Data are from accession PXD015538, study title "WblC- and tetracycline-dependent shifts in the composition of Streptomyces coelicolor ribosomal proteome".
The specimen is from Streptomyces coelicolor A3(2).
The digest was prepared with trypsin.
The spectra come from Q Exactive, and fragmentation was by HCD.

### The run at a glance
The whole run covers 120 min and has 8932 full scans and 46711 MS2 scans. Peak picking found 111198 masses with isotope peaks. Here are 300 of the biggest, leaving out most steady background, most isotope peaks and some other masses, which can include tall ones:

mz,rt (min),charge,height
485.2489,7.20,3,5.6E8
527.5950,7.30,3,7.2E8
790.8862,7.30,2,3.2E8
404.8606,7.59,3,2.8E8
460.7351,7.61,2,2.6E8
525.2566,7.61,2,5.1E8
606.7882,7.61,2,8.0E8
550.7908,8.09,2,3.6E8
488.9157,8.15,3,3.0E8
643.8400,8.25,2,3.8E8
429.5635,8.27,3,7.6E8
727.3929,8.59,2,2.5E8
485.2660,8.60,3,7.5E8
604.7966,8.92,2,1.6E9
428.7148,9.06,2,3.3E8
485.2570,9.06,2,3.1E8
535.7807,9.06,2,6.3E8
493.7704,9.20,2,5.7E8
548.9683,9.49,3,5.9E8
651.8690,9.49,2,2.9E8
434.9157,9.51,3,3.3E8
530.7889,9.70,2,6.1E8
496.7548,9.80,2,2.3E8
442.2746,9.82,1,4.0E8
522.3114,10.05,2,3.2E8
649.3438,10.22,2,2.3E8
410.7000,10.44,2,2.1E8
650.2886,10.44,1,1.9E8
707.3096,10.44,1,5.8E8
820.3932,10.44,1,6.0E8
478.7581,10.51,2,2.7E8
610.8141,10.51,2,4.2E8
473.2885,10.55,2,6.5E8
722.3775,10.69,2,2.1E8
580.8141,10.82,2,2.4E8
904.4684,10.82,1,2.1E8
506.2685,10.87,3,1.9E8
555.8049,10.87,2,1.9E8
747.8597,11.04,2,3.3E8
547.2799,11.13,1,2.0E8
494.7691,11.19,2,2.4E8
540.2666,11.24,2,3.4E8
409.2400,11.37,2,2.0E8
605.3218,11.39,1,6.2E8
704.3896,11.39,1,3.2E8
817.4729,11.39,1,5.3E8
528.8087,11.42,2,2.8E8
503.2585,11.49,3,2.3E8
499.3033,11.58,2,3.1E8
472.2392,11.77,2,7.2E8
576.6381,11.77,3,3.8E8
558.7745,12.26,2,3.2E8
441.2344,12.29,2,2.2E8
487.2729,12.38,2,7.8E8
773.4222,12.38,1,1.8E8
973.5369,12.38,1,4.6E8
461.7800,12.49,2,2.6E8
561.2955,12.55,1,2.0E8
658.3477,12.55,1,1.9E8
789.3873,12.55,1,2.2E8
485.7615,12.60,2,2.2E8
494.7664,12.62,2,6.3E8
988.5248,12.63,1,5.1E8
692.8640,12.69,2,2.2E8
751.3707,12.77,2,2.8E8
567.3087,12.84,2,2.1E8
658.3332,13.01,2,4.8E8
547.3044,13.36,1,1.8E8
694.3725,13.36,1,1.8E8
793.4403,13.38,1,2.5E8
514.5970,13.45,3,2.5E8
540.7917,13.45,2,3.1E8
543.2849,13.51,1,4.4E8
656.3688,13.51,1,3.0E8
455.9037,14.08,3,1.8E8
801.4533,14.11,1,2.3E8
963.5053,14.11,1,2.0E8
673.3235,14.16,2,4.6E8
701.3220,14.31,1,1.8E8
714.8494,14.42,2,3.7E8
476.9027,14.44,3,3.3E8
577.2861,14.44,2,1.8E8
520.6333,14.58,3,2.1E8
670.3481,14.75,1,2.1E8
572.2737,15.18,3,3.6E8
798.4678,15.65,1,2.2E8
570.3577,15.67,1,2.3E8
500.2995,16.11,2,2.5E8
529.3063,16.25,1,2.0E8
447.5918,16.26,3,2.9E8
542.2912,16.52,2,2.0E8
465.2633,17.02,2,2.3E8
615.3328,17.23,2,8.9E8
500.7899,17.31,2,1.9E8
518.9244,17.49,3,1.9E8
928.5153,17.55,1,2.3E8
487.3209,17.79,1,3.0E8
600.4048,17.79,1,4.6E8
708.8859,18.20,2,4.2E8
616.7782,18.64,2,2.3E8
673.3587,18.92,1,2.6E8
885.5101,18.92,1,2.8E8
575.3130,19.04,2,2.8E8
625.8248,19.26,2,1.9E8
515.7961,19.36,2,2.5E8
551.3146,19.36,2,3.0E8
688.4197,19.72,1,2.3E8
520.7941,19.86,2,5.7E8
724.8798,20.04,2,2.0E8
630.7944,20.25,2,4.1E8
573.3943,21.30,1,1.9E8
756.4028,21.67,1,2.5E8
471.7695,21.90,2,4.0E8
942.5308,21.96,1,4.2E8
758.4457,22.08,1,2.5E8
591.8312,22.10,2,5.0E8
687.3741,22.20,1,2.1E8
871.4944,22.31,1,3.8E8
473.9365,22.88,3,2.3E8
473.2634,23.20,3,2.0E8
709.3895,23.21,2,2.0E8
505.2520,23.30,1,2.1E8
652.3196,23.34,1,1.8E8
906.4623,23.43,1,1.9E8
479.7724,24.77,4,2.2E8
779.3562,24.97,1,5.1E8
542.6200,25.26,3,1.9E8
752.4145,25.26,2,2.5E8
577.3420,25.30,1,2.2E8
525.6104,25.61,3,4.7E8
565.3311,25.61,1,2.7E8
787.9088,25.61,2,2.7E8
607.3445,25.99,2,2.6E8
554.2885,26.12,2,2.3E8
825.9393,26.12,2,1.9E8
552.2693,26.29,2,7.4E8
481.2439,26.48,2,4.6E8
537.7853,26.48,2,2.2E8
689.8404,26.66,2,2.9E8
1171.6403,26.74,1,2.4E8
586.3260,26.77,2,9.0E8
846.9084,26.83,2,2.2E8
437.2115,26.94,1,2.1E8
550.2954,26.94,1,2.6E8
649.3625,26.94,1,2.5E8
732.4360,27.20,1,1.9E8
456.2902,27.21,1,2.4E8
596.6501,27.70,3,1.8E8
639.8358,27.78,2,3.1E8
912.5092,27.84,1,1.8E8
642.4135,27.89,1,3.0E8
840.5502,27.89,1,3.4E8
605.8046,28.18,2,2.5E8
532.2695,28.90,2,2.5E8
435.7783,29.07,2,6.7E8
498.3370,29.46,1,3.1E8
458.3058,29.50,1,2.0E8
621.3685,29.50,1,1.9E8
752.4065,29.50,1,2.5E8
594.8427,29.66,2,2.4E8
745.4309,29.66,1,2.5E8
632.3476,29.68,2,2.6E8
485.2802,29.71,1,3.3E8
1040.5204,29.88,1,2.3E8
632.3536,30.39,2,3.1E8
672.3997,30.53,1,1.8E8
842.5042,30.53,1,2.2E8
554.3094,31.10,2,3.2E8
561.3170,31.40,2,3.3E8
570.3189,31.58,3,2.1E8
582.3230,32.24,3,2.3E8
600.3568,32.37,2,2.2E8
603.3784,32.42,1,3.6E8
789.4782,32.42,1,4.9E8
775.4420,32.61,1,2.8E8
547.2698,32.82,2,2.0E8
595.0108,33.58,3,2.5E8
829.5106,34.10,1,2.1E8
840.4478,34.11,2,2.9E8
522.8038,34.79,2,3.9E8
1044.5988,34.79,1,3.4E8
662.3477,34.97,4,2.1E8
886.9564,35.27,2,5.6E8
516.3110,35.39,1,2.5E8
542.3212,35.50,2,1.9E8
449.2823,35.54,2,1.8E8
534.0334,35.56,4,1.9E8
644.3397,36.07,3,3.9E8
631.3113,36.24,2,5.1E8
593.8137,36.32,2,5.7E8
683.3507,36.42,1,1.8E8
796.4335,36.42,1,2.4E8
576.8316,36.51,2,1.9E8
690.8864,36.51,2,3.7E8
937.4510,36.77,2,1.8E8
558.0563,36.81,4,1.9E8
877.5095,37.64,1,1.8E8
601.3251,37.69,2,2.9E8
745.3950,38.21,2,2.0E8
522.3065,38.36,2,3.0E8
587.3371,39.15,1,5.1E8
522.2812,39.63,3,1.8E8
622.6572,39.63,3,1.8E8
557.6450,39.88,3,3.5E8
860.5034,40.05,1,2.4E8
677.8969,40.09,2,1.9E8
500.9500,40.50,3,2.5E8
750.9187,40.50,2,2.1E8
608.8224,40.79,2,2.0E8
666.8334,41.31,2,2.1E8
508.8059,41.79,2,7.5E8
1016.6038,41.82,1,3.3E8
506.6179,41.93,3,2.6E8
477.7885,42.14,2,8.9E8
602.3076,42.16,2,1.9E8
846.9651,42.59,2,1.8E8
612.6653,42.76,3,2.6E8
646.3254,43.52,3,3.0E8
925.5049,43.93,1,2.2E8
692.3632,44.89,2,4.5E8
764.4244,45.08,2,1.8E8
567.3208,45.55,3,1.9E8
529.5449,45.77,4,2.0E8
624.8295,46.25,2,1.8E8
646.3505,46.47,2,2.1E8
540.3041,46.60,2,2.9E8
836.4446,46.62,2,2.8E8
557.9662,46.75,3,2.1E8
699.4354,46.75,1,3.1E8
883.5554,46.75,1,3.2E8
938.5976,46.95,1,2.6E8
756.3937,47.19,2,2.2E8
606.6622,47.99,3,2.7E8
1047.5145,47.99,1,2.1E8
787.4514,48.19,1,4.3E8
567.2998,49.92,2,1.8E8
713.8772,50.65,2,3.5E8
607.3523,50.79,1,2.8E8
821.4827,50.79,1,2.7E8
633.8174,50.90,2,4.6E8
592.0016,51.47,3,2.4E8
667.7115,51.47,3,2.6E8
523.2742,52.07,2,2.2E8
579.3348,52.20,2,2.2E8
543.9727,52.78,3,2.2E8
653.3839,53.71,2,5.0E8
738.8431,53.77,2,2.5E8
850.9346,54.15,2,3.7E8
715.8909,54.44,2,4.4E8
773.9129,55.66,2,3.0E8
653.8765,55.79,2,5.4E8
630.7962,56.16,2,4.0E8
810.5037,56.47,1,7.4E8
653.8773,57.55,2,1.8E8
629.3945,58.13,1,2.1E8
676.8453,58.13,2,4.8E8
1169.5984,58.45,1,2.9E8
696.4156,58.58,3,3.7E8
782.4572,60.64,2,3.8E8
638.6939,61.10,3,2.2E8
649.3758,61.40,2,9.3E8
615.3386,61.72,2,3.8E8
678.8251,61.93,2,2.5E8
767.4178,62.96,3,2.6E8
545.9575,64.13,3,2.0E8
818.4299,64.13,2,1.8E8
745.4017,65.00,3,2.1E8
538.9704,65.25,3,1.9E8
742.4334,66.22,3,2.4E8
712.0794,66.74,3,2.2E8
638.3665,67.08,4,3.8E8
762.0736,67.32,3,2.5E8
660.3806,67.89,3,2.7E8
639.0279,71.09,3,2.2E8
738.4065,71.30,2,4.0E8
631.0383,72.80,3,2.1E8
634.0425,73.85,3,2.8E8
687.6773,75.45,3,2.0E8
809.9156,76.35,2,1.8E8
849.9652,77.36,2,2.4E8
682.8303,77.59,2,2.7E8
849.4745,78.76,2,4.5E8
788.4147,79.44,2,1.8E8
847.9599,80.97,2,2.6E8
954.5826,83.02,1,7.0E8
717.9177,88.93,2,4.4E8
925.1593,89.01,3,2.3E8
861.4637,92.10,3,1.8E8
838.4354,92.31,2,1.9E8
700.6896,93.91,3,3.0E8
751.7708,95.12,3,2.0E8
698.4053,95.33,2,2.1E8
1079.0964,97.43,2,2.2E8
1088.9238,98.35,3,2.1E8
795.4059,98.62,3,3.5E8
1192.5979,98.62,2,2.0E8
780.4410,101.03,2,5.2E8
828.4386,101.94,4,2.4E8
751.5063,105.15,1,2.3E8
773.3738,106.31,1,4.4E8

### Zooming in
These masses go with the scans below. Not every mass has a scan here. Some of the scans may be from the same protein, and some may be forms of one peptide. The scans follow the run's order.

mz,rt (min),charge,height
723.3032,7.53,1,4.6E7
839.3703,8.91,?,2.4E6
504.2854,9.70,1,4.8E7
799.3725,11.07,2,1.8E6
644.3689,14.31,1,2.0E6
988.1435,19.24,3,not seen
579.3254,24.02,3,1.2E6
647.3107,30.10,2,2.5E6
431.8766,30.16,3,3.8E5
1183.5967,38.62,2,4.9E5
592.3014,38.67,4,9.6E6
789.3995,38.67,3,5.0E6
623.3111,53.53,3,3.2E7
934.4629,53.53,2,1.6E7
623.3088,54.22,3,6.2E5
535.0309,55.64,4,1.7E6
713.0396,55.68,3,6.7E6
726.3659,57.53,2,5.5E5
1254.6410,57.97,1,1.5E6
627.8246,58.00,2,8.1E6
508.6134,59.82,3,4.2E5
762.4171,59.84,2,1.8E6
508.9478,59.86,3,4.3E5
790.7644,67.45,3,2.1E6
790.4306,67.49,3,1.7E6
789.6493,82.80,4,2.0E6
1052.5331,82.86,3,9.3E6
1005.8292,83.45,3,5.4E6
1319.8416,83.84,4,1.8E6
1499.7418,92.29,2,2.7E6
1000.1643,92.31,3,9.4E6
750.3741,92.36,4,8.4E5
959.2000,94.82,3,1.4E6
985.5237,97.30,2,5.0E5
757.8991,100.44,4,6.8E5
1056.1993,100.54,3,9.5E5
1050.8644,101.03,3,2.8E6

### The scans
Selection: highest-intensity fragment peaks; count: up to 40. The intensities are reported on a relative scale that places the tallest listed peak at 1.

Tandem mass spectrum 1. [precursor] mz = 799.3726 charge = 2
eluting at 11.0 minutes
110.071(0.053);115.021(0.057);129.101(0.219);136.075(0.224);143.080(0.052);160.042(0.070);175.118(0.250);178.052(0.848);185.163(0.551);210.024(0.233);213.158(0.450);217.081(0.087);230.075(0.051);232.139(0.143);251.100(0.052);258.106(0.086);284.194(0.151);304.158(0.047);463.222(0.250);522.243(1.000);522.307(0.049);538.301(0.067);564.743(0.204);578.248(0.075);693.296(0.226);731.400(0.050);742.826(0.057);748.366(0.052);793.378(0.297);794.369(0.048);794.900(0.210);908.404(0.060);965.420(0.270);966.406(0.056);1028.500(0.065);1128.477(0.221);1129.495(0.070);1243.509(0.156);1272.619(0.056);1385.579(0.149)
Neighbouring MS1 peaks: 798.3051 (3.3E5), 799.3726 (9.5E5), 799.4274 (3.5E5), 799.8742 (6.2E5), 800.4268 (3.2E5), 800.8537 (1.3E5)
Assignments:
y1 +R: 175.12
y4 +NSS: 463.22
y5 +D: 578.25
y7 +SK: 793.38
y8 +D: 908.40
y9 +G: 965.42
y10 +Y: 1128.48
y10++: 564.74
y11 +D: 1243.51
y13 +AA: 1385.58
y13++: 693.30
y14++ +V: 742.83
b2 +LV: 213.16
b3 +A: 284.19
a2: 185.16
AA internal: 143.08
DN internal: 230.08
AAD internal: 258.11
Y immonium: 136.08
Match: LVAADYGDSKDNSSR 99%

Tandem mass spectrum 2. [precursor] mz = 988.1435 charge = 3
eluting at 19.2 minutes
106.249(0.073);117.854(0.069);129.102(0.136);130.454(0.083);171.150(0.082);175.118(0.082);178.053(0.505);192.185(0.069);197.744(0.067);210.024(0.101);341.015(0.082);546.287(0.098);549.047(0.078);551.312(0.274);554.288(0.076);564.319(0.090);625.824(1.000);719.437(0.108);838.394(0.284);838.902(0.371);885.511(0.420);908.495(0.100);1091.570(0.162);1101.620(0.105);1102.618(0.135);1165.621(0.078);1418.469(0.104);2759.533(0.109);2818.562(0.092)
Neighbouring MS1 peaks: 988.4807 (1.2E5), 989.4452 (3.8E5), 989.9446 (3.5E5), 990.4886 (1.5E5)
Assignments: -
Match: none found

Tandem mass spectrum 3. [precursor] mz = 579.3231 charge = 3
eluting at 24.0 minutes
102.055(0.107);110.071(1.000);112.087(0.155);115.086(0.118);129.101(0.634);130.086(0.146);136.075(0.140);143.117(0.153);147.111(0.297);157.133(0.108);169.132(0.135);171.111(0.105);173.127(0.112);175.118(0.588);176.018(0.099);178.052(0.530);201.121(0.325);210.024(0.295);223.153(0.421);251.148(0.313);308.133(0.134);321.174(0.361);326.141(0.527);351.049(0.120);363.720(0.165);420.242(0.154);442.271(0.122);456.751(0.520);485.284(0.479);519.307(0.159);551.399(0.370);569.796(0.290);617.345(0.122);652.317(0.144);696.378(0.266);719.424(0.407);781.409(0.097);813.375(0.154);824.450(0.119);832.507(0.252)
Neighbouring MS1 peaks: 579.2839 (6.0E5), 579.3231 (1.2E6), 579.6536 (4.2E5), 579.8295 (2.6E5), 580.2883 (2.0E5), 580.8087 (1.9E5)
Assignments:
y1 +R: 175.12
y4 +PVA: 442.27
y6++ +RQ: 363.72
y8++ +GE: 456.75
y10++ +PE: 569.80
b5: 485.28
b8 +LPE: 824.45
b13++: 696.38
b15++ +VA: 781.41
y11-H2O++: 617.35
E immonium: 102.06
R-NH3 immonium: 112.09
Match: ASGIRLPEGERQPVAR 90%

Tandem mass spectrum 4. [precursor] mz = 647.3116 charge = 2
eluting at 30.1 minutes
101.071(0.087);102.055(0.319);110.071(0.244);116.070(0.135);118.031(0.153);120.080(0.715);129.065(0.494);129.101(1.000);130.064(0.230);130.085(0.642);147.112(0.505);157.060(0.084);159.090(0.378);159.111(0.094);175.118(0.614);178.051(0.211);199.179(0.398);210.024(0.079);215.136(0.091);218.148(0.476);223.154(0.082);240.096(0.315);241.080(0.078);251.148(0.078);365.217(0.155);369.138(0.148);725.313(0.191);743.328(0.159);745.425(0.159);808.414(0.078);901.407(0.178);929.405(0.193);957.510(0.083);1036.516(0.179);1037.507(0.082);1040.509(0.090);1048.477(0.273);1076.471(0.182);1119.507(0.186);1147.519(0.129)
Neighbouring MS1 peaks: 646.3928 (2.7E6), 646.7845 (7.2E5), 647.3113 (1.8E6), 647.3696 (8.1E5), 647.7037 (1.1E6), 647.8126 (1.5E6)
Assignments:
y1 +K: 147.11
y2 +A: 218.15
y3 +F: 365.22
y8: 1036.52
b6: 743.33
b7 +W: 929.41
b8 +F: 1076.47
b9 +A: 1147.52
y1-H2O: 129.10
y1-NH3: 130.09
b2-H2O: 240.10
b2-NH3: 241.08
b3-H2O: 369.14
b6-H2O: 725.31
a1: 102.06
a7: 901.41
a8: 1048.48
Q immonium: 101.07
F immonium: 120.08
W immonium: 159.09
Match: EQEAREWFAK 99%

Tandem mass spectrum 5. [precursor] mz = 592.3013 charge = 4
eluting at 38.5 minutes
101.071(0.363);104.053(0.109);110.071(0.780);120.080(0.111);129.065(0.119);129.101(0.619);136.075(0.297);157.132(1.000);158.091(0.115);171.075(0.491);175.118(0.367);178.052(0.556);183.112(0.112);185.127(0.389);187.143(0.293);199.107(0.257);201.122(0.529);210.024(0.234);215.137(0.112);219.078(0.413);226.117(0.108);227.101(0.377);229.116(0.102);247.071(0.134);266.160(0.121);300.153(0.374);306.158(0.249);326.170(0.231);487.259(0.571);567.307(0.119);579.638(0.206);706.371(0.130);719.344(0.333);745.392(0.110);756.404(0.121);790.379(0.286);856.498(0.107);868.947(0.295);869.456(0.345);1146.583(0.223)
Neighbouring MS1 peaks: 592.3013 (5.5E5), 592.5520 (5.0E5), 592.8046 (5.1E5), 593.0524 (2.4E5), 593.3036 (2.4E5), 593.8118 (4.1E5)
Assignments:
y1 +R: 175.12
y2 +M: 306.16
y6: 719.34
y7 +A: 790.38
y10 +LDK: 1146.58
y12++ +HK: 706.37
y15++ +PEV: 868.95
y15+++: 579.64
b2 +AL: 185.13
b3 +D: 300.15
y1-NH3: 158.09
a2: 157.13
AG internal: 129.07
PE-CO internal: 199.11
LD-CO internal: 201.12
DM-CO internal: 219.08
GAP internal: 226.12
PE internal: 227.10
LD internal: 229.12
DM internal: 247.07
HK internal: 266.16
PEV internal: 326.17
Q immonium: 101.07
M immonium: 104.05
H immonium: 110.07
y15++ iso1: 869.46
Match: ALDMAGAPEVHKLDKAGQVEMR 90%

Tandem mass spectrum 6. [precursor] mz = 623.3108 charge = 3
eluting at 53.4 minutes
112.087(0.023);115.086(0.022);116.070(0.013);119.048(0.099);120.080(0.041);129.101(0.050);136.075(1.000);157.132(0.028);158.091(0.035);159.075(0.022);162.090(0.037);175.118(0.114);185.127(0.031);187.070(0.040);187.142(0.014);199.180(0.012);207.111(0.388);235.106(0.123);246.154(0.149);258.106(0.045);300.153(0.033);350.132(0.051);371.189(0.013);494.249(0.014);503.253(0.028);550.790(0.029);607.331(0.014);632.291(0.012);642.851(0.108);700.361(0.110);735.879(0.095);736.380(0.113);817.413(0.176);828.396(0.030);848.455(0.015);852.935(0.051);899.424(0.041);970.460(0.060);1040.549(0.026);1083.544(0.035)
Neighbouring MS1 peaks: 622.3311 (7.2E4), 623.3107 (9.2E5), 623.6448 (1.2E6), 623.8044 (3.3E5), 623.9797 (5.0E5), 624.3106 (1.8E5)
Assignments:
y1 +R: 175.12
y2 +A: 246.15
y4 +QE: 503.25
y5 +E: 632.29
y9++: 494.25
y10++ +L: 550.79
y11++ +L: 607.33
y12++ +A: 642.85
y13++ +D: 700.36
y14++ +A: 735.88
y15++ +Y: 817.41
y16++ +A: 852.94
b2 +YA: 235.11
y1-NH3: 158.09
y7-NH3: 828.40
y8-NH3: 899.42
y9-NH3: 970.46
y10-NH3: 1083.54
a2: 207.11
AL-CO internal: 157.13
AD-CO internal: 159.08
AL internal: 185.13
AD internal: 187.07
EQ internal: 258.11
DAL internal: 300.15
YAD internal: 350.13
ADAL internal: 371.19
R-NH3 immonium: 112.09
Y immonium: 136.08
y14++ iso1: 736.38
Match: YAYADALLAAGREQEAR 99%

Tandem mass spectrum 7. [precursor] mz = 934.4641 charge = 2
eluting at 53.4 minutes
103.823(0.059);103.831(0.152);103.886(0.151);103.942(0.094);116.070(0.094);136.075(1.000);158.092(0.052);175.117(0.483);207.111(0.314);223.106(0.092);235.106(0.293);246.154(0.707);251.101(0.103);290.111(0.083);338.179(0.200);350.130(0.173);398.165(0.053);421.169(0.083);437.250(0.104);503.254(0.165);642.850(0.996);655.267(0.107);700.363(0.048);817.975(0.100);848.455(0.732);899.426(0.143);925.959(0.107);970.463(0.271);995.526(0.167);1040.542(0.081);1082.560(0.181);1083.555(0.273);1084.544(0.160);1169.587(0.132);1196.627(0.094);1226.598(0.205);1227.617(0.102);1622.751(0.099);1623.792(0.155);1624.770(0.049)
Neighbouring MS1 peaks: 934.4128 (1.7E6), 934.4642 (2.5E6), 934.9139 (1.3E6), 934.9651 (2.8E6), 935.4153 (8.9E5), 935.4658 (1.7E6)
Same neutral mass as scan 6, in a different charge state and at about the same time. Shared peaks include that scan's b2, y1, y2, y4, y12++ and y13++.
Assignments:
y1 +R: 175.12
y2 +A: 246.15
y4 +QE: 503.25
y12++: 642.85
y13++ +D: 700.36
b2 +YA: 235.11
b3 +Y: 398.17
b6 +ADA: 655.27
y1-NH3: 158.09
y8-NH3: 899.43
y9-NH3: 970.46
y10-H2O: 1082.56
y10-NH3: 1083.56
y11-NH3: 1196.63
a2: 207.11
YAD internal: 350.13
AYAD internal: 421.17
Y immonium: 136.08
Match: YAYADALLAAGREQEAR 99%

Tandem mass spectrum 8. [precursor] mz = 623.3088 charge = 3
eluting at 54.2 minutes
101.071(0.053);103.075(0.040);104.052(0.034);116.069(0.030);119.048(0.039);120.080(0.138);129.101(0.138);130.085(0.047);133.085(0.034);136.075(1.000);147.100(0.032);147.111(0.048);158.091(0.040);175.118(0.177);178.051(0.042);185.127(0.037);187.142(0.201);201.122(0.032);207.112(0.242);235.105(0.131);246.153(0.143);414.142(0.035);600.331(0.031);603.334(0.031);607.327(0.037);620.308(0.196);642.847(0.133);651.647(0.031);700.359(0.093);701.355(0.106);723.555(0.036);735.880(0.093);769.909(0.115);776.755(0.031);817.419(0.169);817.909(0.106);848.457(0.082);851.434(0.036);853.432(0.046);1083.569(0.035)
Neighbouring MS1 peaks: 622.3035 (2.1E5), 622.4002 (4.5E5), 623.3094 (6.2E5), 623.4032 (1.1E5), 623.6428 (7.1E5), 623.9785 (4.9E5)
Same precursor as scan 6. Recurring here: scan 6's b2, y1, y2, y11++, y12++, y13++, y14++ and y15++.
Assignments:
y1 +R: 175.12
y2 +A: 246.15
y11++: 607.33
y12++ +A: 642.85
y13++ +D: 700.36
y14++ +A: 735.88
y15++ +Y: 817.42
b2 +YA: 235.11
y1-NH3: 158.09
a2: 207.11
AL internal: 185.13
Q immonium: 101.07
Y immonium: 136.08
Match: YAYADALLAAGREQEAR 90%

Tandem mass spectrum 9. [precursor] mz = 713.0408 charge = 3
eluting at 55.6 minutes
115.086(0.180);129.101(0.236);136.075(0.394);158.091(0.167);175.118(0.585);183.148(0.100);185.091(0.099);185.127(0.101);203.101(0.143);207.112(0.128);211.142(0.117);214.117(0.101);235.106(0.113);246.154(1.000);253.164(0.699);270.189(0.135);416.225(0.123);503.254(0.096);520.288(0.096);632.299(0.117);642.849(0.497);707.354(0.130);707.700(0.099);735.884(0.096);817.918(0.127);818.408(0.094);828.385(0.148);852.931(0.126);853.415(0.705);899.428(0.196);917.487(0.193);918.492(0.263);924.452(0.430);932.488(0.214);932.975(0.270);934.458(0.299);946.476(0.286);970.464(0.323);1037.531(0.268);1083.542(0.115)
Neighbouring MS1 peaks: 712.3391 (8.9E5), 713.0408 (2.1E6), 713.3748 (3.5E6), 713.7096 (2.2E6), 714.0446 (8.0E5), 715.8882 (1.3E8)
Against scan 7, the neutral mass is about 269.19 Da heavier. Shared peaks include scan 7's y1, y2, y4 and y12++. Shifted by that mass: that scan's b6 to 924.45 (b8 here).
Assignments:
y1 +R: 175.12
y2 +A: 246.15
y4 +QE: 503.25
y5 +E: 632.30
y12++: 642.85
y14++ +AD: 735.88
y16++ +AY: 852.93
y17++ +Y: 934.46
b2 +LR: 270.19
b7: 853.42
b8 +A: 924.45
b9 +L: 1037.53
b15++: 817.92
b17++ +QE: 946.48
y1-NH3: 158.09
y7-NH3: 828.39
y8-NH3: 899.43
y9-NH3: 970.46
y10-NH3: 1083.54
b2-NH3: 253.16
b3-NH3: 416.23
prec-NH3+++: 707.35
AL internal: 185.13
YA-CO internal: 207.11
YA internal: 235.11
Y immonium: 136.08
Match: LRYAYADALLAAGREQEAR 99%

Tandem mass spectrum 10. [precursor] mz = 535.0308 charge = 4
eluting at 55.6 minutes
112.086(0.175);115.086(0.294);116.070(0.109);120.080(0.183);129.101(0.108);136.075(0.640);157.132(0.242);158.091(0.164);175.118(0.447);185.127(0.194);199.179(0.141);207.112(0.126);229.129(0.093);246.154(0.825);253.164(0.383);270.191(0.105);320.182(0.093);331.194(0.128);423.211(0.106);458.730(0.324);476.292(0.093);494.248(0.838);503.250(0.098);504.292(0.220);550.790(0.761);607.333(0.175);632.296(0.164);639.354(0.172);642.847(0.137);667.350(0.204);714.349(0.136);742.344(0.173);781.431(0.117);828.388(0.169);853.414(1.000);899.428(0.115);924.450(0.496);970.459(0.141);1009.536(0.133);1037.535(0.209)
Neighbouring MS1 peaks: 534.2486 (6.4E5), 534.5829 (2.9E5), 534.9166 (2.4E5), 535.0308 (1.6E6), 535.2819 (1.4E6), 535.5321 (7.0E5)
The same neutral mass as scan 9, at another charge and at about the same time. Shared peaks include that scan's b7, b8, b9, y1, y2, y4, y5 and y12++.
Assignments:
y1 +R: 175.12
y2 +A: 246.15
y4 +QE: 503.25
y5 +E: 632.30
y7++ +GR: 423.21
y8++ +A: 458.73
y9++ +A: 494.25
y10++ +L: 550.79
y11++ +L: 607.33
y12++ +A: 642.85
b2 +LR: 270.19
b4 +YA: 504.29
b5 +Y: 667.35
b7 +AD: 853.41
b8 +A: 924.45
b9 +L: 1037.54
y1-NH3: 158.09
y2-NH3: 229.13
y7-NH3: 828.39
y8-NH3: 899.43
y9-NH3: 970.46
b2-NH3: 253.16
a4: 476.29
a5: 639.35
a9: 1009.54
AL-CO internal: 157.13
AL internal: 185.13
R-NH3 immonium: 112.09
Y immonium: 136.08
Match: LRYAYADALLAAGREQEAR 99%

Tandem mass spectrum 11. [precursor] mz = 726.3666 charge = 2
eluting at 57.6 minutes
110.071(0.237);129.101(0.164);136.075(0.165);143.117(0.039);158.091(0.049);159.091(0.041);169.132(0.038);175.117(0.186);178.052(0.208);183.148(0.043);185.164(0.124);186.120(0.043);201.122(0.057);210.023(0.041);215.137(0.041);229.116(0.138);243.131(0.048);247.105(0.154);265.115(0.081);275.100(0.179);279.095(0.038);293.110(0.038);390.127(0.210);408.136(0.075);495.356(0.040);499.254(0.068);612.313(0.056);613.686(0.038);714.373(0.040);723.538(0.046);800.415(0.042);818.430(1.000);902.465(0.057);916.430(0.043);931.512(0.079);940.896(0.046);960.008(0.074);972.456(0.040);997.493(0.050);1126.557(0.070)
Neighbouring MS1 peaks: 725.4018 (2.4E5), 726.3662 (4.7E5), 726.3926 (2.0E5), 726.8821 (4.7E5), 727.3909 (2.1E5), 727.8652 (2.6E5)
Assignments:
y1 +R: 175.12
y8: 818.43
y9 +L: 931.51
b2 +EY: 293.11
b3 +D: 408.14
y1-NH3: 158.09
y8-H2O: 800.42
b2-H2O: 275.10
b3-H2O: 390.13
a2: 265.12
VT internal: 201.12
DL internal: 229.12
YD internal: 279.10
Y immonium: 136.08
Match: EYDLLPVTTSASR 90%

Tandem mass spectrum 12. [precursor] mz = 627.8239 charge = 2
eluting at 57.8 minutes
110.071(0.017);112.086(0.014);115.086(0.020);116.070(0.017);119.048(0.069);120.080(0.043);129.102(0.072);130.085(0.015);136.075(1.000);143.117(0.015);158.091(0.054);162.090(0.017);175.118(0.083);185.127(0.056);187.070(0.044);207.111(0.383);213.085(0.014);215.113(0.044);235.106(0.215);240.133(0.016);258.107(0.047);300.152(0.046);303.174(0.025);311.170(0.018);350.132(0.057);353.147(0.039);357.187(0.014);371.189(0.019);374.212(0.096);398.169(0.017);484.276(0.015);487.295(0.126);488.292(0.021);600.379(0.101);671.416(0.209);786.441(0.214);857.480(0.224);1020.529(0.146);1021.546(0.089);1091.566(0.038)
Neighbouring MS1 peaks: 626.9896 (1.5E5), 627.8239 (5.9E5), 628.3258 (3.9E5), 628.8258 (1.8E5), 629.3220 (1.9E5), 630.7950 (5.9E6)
Relative to scan 7, the neutral mass is about 613.28 Da lighter. Shared peaks include scan 7's b2, b3 and y1.
Assignments:
y1 +R: 175.12
y3 +AG: 303.17
y4 +A: 374.21
y5 +L: 487.30
y6 +L: 600.38
y7 +A: 671.42
y8 +D: 786.44
y9 +A: 857.48
b2 +YA: 235.11
b3 +Y: 398.17
y1-NH3: 158.09
y2-NH3: 215.11
y4-NH3: 357.19
a2: 207.11
AL internal: 185.13
AD internal: 187.07
ADA internal: 258.11
DAL internal: 300.15
YAD internal: 350.13
ADAL internal: 371.19
R-NH3 immonium: 112.09
Y immonium: 136.08
Match: YAYADALLAAGR 99%

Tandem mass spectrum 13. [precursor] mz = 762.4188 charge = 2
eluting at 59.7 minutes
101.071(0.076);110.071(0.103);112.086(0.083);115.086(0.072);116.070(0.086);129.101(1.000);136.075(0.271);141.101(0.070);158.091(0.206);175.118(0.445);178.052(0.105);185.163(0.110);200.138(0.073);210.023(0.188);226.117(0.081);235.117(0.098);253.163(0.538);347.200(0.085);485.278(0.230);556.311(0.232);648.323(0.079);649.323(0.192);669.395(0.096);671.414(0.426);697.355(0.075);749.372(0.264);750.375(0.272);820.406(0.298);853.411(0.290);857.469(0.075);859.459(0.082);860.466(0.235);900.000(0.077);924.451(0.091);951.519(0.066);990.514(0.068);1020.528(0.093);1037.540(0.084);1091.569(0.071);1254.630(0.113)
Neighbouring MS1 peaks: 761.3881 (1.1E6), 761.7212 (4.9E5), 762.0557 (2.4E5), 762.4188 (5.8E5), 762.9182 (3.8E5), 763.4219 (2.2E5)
Relative to scan 12, this peptide measures about 269.19 Da heavier. Shared peaks include scan 12's y1, y7 and y9.
Assignments:
y1 +R: 175.12
y7: 671.41
y9 +AD: 857.47
y10 +Y: 1020.53
y11 +A: 1091.57
y12 +Y: 1254.63
b7: 853.41
b8 +A: 924.45
b9 +L: 1037.54
y1-NH3: 158.09
y13-NH3++: 697.36
b2-NH3: 253.16
R-NH3 immonium: 112.09
Y immonium: 136.08
Match: LRYAYADALLAAGR 99%

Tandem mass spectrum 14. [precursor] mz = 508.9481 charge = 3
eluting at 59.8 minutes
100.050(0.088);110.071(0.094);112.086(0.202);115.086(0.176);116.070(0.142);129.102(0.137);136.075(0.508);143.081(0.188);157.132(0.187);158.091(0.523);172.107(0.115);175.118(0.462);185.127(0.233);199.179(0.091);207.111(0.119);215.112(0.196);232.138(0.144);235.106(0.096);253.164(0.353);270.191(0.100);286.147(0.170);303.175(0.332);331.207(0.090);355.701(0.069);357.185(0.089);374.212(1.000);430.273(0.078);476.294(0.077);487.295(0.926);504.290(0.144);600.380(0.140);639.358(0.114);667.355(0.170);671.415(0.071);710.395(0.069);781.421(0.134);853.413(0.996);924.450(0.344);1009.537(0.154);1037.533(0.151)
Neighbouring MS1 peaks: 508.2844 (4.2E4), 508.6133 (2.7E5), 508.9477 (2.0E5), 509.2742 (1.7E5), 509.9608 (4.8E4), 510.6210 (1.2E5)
Assignments:
y1 +R: 175.12
y2 +G: 232.14
y3 +A: 303.18
y4 +A: 374.21
y5 +L: 487.30
y6 +L: 600.38
y7 +A: 671.42
b2 +LR: 270.19
b4 +YA: 504.29
b5 +Y: 667.36
b7 +AD: 853.41
b8 +A: 924.45
b9 +L: 1037.53
y1-NH3: 158.09
y2-NH3: 215.11
y3-NH3: 286.15
y4-NH3: 357.19
b2-NH3: 253.16
a4: 476.29
a5: 639.36
a9: 1009.54
AA-CO internal: 115.09
AA internal: 143.08
AL-CO internal: 157.13
AL internal: 185.13
YA-CO internal: 207.11
YA internal: 235.11
R-NH3 immonium: 112.09
Y immonium: 136.08
Match: LRYAYADALLAAGR selected as M+1 99%

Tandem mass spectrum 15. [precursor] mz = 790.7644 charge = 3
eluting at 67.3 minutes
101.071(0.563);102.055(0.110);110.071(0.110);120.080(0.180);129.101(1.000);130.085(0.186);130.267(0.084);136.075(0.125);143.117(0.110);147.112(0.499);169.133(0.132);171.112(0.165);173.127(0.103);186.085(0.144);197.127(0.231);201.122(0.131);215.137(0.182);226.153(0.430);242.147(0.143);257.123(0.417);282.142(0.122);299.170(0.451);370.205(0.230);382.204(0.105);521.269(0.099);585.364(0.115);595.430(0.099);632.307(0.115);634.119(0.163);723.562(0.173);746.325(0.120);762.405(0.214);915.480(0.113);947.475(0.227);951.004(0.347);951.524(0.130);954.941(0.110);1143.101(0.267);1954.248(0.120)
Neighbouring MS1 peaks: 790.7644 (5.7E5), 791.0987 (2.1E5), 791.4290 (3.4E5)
Assignments:
y1 +K: 147.11
y5: 521.27
y7 +IQ: 762.41
y9 +GQ: 947.48
y18++: 915.48
y19++ +A: 951.00
b2 +IG: 171.11
b3 +Q: 299.17
b4 +A: 370.21
y1-H2O: 129.10
y1-NH3: 130.09
y6-NH3: 632.31
b3-NH3: 282.14
b20-H2O++: 951.52
a2: 143.12
AVA internal: 242.15
GQA internal: 257.12
Q immonium: 101.07
E immonium: 102.06
Match: IGQAVATGASPKEVLGQIQATAMK selected as M+1 90%

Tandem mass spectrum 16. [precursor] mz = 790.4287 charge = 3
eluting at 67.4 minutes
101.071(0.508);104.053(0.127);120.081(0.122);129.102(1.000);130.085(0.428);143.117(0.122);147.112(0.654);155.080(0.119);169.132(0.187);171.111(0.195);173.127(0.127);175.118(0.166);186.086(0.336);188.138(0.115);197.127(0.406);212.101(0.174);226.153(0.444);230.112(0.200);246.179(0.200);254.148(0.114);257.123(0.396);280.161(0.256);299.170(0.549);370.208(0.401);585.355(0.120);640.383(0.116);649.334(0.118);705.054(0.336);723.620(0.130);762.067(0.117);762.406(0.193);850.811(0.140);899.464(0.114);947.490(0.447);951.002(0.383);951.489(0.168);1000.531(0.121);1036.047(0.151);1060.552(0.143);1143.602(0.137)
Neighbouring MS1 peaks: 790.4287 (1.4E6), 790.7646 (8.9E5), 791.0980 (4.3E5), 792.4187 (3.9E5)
Assignments:
y1 +K: 147.11
y6: 649.33
y7 +I: 762.41
y9 +GQ: 947.49
y10 +L: 1060.55
y19++: 951.00
y20++ +V: 1000.53
y21++ +A: 1036.05
b2 +IG: 171.11
b3 +Q: 299.17
b4 +A: 370.21
y1-H2O: 129.10
y1-NH3: 130.09
a2: 143.12
ATG-H2O internal: 212.10
ATG internal: 230.11
GQA internal: 257.12
Q immonium: 101.07
M immonium: 104.05
Match: IGQAVATGASPKEVLGQIQATAMK 90%

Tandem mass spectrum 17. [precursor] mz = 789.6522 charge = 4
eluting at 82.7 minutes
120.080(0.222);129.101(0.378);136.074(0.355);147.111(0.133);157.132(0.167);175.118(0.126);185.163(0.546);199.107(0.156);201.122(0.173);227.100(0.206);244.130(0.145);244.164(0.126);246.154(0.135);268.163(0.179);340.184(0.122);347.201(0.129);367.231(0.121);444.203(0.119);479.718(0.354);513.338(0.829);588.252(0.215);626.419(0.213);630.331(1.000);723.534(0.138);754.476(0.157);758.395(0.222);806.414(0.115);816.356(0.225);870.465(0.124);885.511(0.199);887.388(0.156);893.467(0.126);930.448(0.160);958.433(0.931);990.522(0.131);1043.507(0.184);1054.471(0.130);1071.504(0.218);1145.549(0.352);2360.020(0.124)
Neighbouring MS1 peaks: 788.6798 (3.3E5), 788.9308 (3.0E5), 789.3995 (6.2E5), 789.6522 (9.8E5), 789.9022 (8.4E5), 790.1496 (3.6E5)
Assignments:
y1 +R: 175.12
y2 +A: 246.15
y3 +T: 347.20
y5 +PW: 630.33
y6 +Q: 758.40
y10: 1145.55
b5: 588.25
b7 +LD: 816.36
b8 +A: 887.39
b8++: 444.20
b9 +A: 958.43
b9++: 479.72
b10 +I: 1071.50
b10-NH3: 1054.47
PE-CO internal: 199.11
VT internal: 201.12
PE internal: 227.10
PEL internal: 340.18
Match: RDMGQLDAAIVTLQSPELASNSVQPWTAR selected as M+1 90%

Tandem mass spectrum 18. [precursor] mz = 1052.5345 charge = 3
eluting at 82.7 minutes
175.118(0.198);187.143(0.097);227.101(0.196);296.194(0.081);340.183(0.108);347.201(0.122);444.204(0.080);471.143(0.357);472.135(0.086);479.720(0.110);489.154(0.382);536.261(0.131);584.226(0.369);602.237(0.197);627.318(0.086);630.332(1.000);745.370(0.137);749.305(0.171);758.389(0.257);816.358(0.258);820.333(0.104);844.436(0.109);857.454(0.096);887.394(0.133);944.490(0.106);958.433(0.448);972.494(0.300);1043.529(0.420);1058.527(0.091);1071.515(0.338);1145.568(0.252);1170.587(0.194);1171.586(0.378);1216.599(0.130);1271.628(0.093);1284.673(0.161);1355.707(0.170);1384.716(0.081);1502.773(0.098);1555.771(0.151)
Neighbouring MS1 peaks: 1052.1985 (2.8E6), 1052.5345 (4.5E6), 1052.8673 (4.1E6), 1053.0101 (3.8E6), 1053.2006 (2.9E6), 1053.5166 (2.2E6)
Assignments:
y1 +R: 175.12
y3 +TA: 347.20
y5 +PW: 630.33
y6 +Q: 758.39
y7 +V: 857.45
y8 +S: 944.49
y9 +N: 1058.53
y10 +S: 1145.57
y11 +A: 1216.60
y14 +PEL: 1555.77
b7: 816.36
b8 +A: 887.39
b8++: 444.20
b9 +A: 958.43
b9++: 479.72
b10 +I: 1071.52
b10++: 536.26
b11 +V: 1170.59
b12 +T: 1271.63
b13 +L: 1384.72
b12-H2O++: 627.32
a10: 1043.53
PE internal: 227.10
PEL internal: 340.18
b11 iso1: 1171.59
Match: RDMGQLDAAIVTLQSPELASNSVQPWTAR selected as M+1 98%

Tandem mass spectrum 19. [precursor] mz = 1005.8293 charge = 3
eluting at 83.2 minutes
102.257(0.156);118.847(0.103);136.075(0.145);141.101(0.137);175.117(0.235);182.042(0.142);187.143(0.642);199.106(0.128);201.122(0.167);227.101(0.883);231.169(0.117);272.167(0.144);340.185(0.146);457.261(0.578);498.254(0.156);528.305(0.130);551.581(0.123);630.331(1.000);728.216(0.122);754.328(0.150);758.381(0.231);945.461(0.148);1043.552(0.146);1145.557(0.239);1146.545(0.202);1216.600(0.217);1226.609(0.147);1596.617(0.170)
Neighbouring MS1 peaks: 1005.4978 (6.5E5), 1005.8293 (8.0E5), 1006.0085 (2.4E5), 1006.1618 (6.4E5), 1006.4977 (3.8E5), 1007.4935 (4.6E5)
Assignments:
y1 +R: 175.12
y5: 630.33
y6 +Q: 758.38
y10: 1145.56
y11 +A: 1216.60
b8-CH4SO: 754.33
b12-H2O: 1226.61
PEL internal: 340.19
PELAS internal: 498.25
Match: DM[+15.9949]GQLDAAIVTLQSPELASNSVQPWTAR selected as M+1 60%

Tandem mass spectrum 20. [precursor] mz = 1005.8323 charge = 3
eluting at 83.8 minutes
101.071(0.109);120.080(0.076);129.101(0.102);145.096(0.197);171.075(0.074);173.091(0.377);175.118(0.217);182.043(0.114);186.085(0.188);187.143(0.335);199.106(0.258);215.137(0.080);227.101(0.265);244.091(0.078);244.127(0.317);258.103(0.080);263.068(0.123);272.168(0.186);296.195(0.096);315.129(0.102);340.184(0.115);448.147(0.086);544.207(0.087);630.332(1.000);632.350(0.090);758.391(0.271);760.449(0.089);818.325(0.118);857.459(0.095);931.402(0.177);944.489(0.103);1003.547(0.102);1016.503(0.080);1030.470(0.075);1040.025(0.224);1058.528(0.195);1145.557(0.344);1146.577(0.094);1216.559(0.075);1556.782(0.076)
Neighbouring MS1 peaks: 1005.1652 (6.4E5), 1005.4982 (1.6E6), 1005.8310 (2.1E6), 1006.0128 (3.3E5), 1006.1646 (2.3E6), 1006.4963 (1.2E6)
Assignments:
y1 +R: 175.12
y5: 630.33
y6 +Q: 758.39
y7 +V: 857.46
y8 +S: 944.49
y9 +N: 1058.53
y10 +S: 1145.56
b2 +DM[+15.9949]: 263.07
b4 +GQ: 448.15
b8: 818.33
b9 +I: 931.40
b10 +V: 1030.47
b5-NH3: 544.21
TA-CO internal: 145.10
TA internal: 173.09
GQ internal: 186.09
TL-CO internal: 187.14
PE-CO internal: 199.11
TL internal: 215.14
PE internal: 227.10
PEL internal: 340.18
Q immonium: 101.07
Match: DM[+15.9949]GQLDAAIVTLQSPELASNSVQPWTAR selected as M+1 90%

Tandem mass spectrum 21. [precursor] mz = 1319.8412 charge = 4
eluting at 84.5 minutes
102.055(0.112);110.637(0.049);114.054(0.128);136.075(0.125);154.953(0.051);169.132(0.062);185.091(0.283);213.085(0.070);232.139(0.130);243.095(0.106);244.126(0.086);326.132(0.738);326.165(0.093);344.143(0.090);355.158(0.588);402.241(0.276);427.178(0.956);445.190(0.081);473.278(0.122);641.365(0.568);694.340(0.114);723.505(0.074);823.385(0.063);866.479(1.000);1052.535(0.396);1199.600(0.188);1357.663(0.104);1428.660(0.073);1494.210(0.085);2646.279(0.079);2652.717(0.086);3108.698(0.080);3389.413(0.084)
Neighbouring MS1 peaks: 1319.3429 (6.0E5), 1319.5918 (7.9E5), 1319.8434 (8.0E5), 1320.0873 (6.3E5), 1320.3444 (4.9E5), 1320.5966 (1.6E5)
Assignments: -
Match: no confident match

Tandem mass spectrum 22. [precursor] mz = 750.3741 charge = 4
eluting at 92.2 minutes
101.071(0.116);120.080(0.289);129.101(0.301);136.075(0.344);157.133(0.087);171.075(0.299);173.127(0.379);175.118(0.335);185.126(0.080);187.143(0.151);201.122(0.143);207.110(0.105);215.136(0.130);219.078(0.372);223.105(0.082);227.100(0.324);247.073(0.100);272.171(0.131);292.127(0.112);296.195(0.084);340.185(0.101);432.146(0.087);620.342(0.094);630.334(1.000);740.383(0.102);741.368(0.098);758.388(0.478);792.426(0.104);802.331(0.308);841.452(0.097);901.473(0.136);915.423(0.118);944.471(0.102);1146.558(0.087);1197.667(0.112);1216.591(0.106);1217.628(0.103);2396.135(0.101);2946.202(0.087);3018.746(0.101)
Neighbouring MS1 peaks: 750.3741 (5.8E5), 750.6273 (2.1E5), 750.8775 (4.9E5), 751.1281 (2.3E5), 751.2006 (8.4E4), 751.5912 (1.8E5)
Assignments:
y1 +R: 175.12
y5: 630.33
y6 +Q: 758.39
y8 +SV: 944.47
y11 +ASN: 1216.59
b2 +DM: 247.07
b4 +GQ: 432.15
b8: 802.33
b9 +I: 915.42
y6-H2O: 740.38
y6-NH3: 741.37
a2: 219.08
AI-CO internal: 157.13
VT-CO internal: 173.13
AI internal: 185.13
TL-CO internal: 187.14
VT internal: 201.12
TL internal: 215.14
PE internal: 227.10
PEL internal: 340.19
Q immonium: 101.07
Match: DMGQLDAAIVTLQSPELASNSVQPWTAR 90%

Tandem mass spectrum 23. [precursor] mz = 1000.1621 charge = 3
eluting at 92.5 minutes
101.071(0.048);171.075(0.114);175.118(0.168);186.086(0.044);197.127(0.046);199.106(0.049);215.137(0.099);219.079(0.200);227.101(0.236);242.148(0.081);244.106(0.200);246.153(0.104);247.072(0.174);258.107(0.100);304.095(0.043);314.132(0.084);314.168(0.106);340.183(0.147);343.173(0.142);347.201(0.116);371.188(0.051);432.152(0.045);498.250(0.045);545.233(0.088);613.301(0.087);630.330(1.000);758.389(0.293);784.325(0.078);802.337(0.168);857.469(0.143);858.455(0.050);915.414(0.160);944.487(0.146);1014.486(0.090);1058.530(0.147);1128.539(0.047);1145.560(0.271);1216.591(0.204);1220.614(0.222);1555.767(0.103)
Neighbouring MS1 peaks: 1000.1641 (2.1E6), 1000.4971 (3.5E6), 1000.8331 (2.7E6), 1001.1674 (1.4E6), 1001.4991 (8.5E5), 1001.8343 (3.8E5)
The same neutral mass as scan 22, at another charge and at about the same time. Shared peaks include that scan's b4, b8, b9, y1, y5, y6, y8 and y11.
Assignments:
y1 +R: 175.12
y2 +A: 246.15
y3 +T: 347.20
y5 +PW: 630.33
y6 +Q: 758.39
y8 +SV: 944.49
y9 +N: 1058.53
y10 +S: 1145.56
y11 +A: 1216.59
y14 +PEL: 1555.77
b2 +DM: 247.07
b3 +G: 304.10
b4 +Q: 432.15
b5 +L: 545.23
b8 +DAA: 802.34
b9 +I: 915.41
b10 +V: 1014.49
y5-NH3: 613.30
y6-NH3++: 371.19
y10-NH3: 1128.54
b8-H2O: 784.33
a2: 219.08
GQ internal: 186.09
TL-H2O internal: 197.13
PE-CO internal: 199.11
TL internal: 215.14
PE internal: 227.10
QL internal: 242.15
DAA internal: 258.11
SPE internal: 314.13
ELA internal: 314.17
PEL internal: 340.18
PELAS internal: 498.25
Q immonium: 101.07
Match: DMGQLDAAIVTLQSPELASNSVQPWTAR 99%

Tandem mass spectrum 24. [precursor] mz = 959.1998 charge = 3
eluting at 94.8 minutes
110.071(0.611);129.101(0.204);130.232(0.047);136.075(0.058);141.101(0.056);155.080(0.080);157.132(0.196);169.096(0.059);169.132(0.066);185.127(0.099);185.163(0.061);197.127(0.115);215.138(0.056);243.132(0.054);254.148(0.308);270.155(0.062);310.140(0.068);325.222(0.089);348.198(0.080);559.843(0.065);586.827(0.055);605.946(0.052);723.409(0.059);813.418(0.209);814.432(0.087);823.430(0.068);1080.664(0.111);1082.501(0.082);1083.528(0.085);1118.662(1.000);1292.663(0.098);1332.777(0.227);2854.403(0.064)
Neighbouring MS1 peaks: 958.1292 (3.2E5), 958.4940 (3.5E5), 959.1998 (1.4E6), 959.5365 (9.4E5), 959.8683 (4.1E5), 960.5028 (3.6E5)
Assignments: -
Match: not identified

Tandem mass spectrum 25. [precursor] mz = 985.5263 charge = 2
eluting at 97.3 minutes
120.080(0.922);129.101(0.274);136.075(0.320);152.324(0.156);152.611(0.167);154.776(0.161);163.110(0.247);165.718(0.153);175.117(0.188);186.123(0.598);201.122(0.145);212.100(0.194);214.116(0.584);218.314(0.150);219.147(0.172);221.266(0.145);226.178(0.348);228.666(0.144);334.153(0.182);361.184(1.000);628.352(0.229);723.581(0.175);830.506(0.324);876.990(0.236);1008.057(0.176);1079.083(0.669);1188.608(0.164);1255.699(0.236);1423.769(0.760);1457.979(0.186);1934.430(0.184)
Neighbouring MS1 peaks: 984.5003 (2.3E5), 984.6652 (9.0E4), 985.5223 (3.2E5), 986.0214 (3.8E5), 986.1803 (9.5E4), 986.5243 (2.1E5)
Assignments:
y1 +R: 175.12
y8: 830.51
y12: 1255.70
y12++: 628.35
y14 +PA: 1423.77
b2 +NV: 214.12
b3 +F: 361.18
a2: 186.12
SL internal: 201.12
PN internal: 212.10
FW internal: 334.15
F immonium: 120.08
Match: NVFWPAPNVDSGLVSLVR 90%

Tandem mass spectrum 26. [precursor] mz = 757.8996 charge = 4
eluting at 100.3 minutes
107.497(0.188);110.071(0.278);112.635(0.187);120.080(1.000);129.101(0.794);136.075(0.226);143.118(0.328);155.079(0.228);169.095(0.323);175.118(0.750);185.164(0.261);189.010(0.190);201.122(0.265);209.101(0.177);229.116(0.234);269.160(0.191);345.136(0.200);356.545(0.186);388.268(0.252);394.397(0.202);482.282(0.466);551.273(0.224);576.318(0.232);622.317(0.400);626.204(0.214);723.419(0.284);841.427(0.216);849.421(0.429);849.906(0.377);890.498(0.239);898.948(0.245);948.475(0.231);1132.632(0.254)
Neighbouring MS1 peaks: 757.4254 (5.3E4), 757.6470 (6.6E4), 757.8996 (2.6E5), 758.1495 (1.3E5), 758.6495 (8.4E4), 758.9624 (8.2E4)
Assignments:
y1 +R: 175.12
y4 +HAV: 482.28
y16++: 849.42
y17++ +V: 898.95
y18++ +V: 948.48
b12: 1132.63
a2: 143.12
H immonium: 110.07
F immonium: 120.08
Match: LGIPGPAALDLNVVC[+57.0215]AGFTHALATADHAVR selected as M+1 60%

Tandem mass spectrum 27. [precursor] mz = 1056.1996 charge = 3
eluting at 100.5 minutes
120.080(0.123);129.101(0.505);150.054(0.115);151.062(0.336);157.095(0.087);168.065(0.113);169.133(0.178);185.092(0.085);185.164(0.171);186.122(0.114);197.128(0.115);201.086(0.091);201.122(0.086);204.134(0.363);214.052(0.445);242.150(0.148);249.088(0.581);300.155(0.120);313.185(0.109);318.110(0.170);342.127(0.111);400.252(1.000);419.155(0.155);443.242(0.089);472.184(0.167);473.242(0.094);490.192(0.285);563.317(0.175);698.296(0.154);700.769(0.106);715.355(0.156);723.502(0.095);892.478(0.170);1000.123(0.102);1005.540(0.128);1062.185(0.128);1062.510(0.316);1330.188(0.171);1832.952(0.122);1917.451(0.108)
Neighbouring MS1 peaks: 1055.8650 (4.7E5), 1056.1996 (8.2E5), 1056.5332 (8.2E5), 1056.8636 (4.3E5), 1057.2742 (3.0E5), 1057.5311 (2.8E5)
Assignments:
y2 +GK: 204.13
y4 +PV: 400.25
y5 +Y: 563.32
y8 +SEL: 892.48
b2 +TM[+15.9949]: 249.09
y1-H2O: 129.10
y2-H2O: 186.12
b2-CH4SO: 185.09
b3-H2O: 318.11
b4-H2O: 419.16
b5-H2O: 490.19
PED internal: 342.13
PEDENL internal: 698.30
F immonium: 120.08
Match: TM[+15.9949]STAPEDENLKPFLDELLLSELYPVGK selected as M+1 45% or TM[+15.9949]STAPEDEN[+0.9840]LKPFLDELLLSELYPVGK 15%

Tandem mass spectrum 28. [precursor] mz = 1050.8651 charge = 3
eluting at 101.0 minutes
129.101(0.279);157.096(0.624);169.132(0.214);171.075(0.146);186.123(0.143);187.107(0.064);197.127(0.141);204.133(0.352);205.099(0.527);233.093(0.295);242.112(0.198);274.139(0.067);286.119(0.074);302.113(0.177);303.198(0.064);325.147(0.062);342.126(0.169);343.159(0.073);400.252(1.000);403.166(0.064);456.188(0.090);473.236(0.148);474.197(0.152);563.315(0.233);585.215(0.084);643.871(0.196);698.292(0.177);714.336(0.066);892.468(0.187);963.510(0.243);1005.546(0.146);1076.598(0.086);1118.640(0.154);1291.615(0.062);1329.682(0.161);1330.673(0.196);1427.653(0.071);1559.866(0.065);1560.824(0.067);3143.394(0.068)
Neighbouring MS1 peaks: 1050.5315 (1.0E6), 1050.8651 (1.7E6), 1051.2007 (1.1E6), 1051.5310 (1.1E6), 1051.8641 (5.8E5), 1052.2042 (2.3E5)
Assignments:
y2 +GK: 204.13
y3 +V: 303.20
y4 +P: 400.25
y5 +Y: 563.32
y8 +SEL: 892.47
y9 +L: 1005.55
y10 +L: 1118.64
y23++: 1329.68
b2 +TM: 233.09
y1-H2O: 129.10
y2-H2O: 186.12
y2-NH3: 187.11
b3-H2O: 302.11
b4-H2O: 403.17
b5-H2O: 474.20
a2: 205.10
VG internal: 157.10
PV-CO internal: 169.13
PV internal: 197.13
PED internal: 342.13
PFLD internal: 473.24
PEDENL internal: 698.29
Match: TMSTAPEDENLKPFLDELLLSELYPVGK selected as M+1 90%

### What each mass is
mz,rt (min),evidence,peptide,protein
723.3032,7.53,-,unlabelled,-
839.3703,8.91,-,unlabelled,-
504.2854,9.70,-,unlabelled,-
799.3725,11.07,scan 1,LVAADYGDSKDNSSR,Solute-binding protein (Putative secreted protein) (Q9KXV5)
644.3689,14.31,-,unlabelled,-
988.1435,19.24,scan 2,unlabelled,-
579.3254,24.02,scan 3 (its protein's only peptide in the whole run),ASGIRLPEGERQPVAR,DNA-binding protein (Q9ZBH4) (rests on one peptide)
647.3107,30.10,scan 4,EQEAREWFAK,Tetratricopeptide repeat protein (Q9S210)
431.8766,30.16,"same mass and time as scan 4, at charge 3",EQEAREWFAK,Tetratricopeptide repeat protein (Q9S210)
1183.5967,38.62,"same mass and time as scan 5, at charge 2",ALDMAGAPEVHKLDKAGQVEMR,Tetratricopeptide repeat protein (Q9S210)
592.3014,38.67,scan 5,ALDMAGAPEVHKLDKAGQVEMR,Tetratricopeptide repeat protein (Q9S210)
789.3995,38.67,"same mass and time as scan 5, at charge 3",ALDMAGAPEVHKLDKAGQVEMR,Tetratricopeptide repeat protein (Q9S210)
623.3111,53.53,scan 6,YAYADALLAAGREQEAR,Tetratricopeptide repeat protein (Q9S210)
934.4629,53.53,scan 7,YAYADALLAAGREQEAR,Tetratricopeptide repeat protein (Q9S210)
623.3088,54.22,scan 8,YAYADALLAAGREQEAR,Tetratricopeptide repeat protein (Q9S210)
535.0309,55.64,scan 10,LRYAYADALLAAGREQEAR,Tetratricopeptide repeat protein (Q9S210)
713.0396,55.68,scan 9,LRYAYADALLAAGREQEAR,Tetratricopeptide repeat protein (Q9S210)
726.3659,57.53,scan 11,EYDLLPVTTSASR,Solute-binding protein (Putative secreted protein) (Q9KXV5)
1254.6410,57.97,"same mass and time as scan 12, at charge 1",YAYADALLAAGR,Tetratricopeptide repeat protein (Q9S210)
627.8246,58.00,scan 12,YAYADALLAAGR,Tetratricopeptide repeat protein (Q9S210)
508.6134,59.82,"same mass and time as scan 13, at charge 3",LRYAYADALLAAGR,Tetratricopeptide repeat protein (Q9S210)
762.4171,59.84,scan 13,LRYAYADALLAAGR,Tetratricopeptide repeat protein (Q9S210)
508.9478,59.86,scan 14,LRYAYADALLAAGR selected as M+1,Tetratricopeptide repeat protein (Q9S210)
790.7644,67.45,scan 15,IGQAVATGASPKEVLGQIQATAMK selected as M+1,Solute-binding protein (Putative secreted protein) (Q9KXV5)
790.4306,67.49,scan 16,IGQAVATGASPKEVLGQIQATAMK,Solute-binding protein (Putative secreted protein) (Q9KXV5)
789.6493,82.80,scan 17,RDMGQLDAAIVTLQSPELASNSVQPWTAR selected as M+1,Tetratricopeptide repeat protein (Q9S210)
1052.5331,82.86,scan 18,RDMGQLDAAIVTLQSPELASNSVQPWTAR selected as M+1,Tetratricopeptide repeat protein (Q9S210)
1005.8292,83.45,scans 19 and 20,DM[+15.9949]GQLDAAIVTLQSPELASNSVQPWTAR selected as M+1,Tetratricopeptide repeat protein (Q9S210)
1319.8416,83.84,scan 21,unlabelled,-
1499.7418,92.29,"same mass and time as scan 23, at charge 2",DMGQLDAAIVTLQSPELASNSVQPWTAR,Tetratricopeptide repeat protein (Q9S210)
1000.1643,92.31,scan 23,DMGQLDAAIVTLQSPELASNSVQPWTAR,Tetratricopeptide repeat protein (Q9S210)
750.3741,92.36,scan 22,DMGQLDAAIVTLQSPELASNSVQPWTAR,Tetratricopeptide repeat protein (Q9S210)
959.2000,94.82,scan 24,unlabelled,-
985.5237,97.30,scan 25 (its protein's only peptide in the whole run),NVFWPAPNVDSGLVSLVR,rsmA (rests on one peptide)
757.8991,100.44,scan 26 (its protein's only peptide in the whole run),LGIPGPAALDLNVVC[+57.0215]AGFTHALATADHAVR selected as M+1 (uncertain),"fabH4, if the peptide is right (rests on one peptide)"
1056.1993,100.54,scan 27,TM[+15.9949]STAPEDENLKPFLDELLLSELYPVGK selected as M+1 (only a guess),"Solute-binding protein (Putative secreted protein) (Q9KXV5), if the peptide is right"
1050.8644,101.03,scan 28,TMSTAPEDENLKPFLDELLLSELYPVGK selected as M+1,Solute-binding protein (Putative secreted protein) (Q9KXV5)

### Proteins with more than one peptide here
- Scans 1, 11, 15, 16 and 28: 4 peptides of Solute-binding protein (Putative secreted protein) (SCO4286, Q9KXV5). These scans cover residues 37-51, 339-379 and 393-416 of its 421 residues. Scan 27 may belong here too.
- Scans 4, 5, 6, 7, 8, 9, 10, 12, 13, 14, 17, 18, 20, 22 and 23: 8 peptides of Tetratricopeptide repeat protein (SCO1790, Q9S210). These scans cover residues 81-102 and 110-162 of its 210 residues. Scan 19 may belong here too.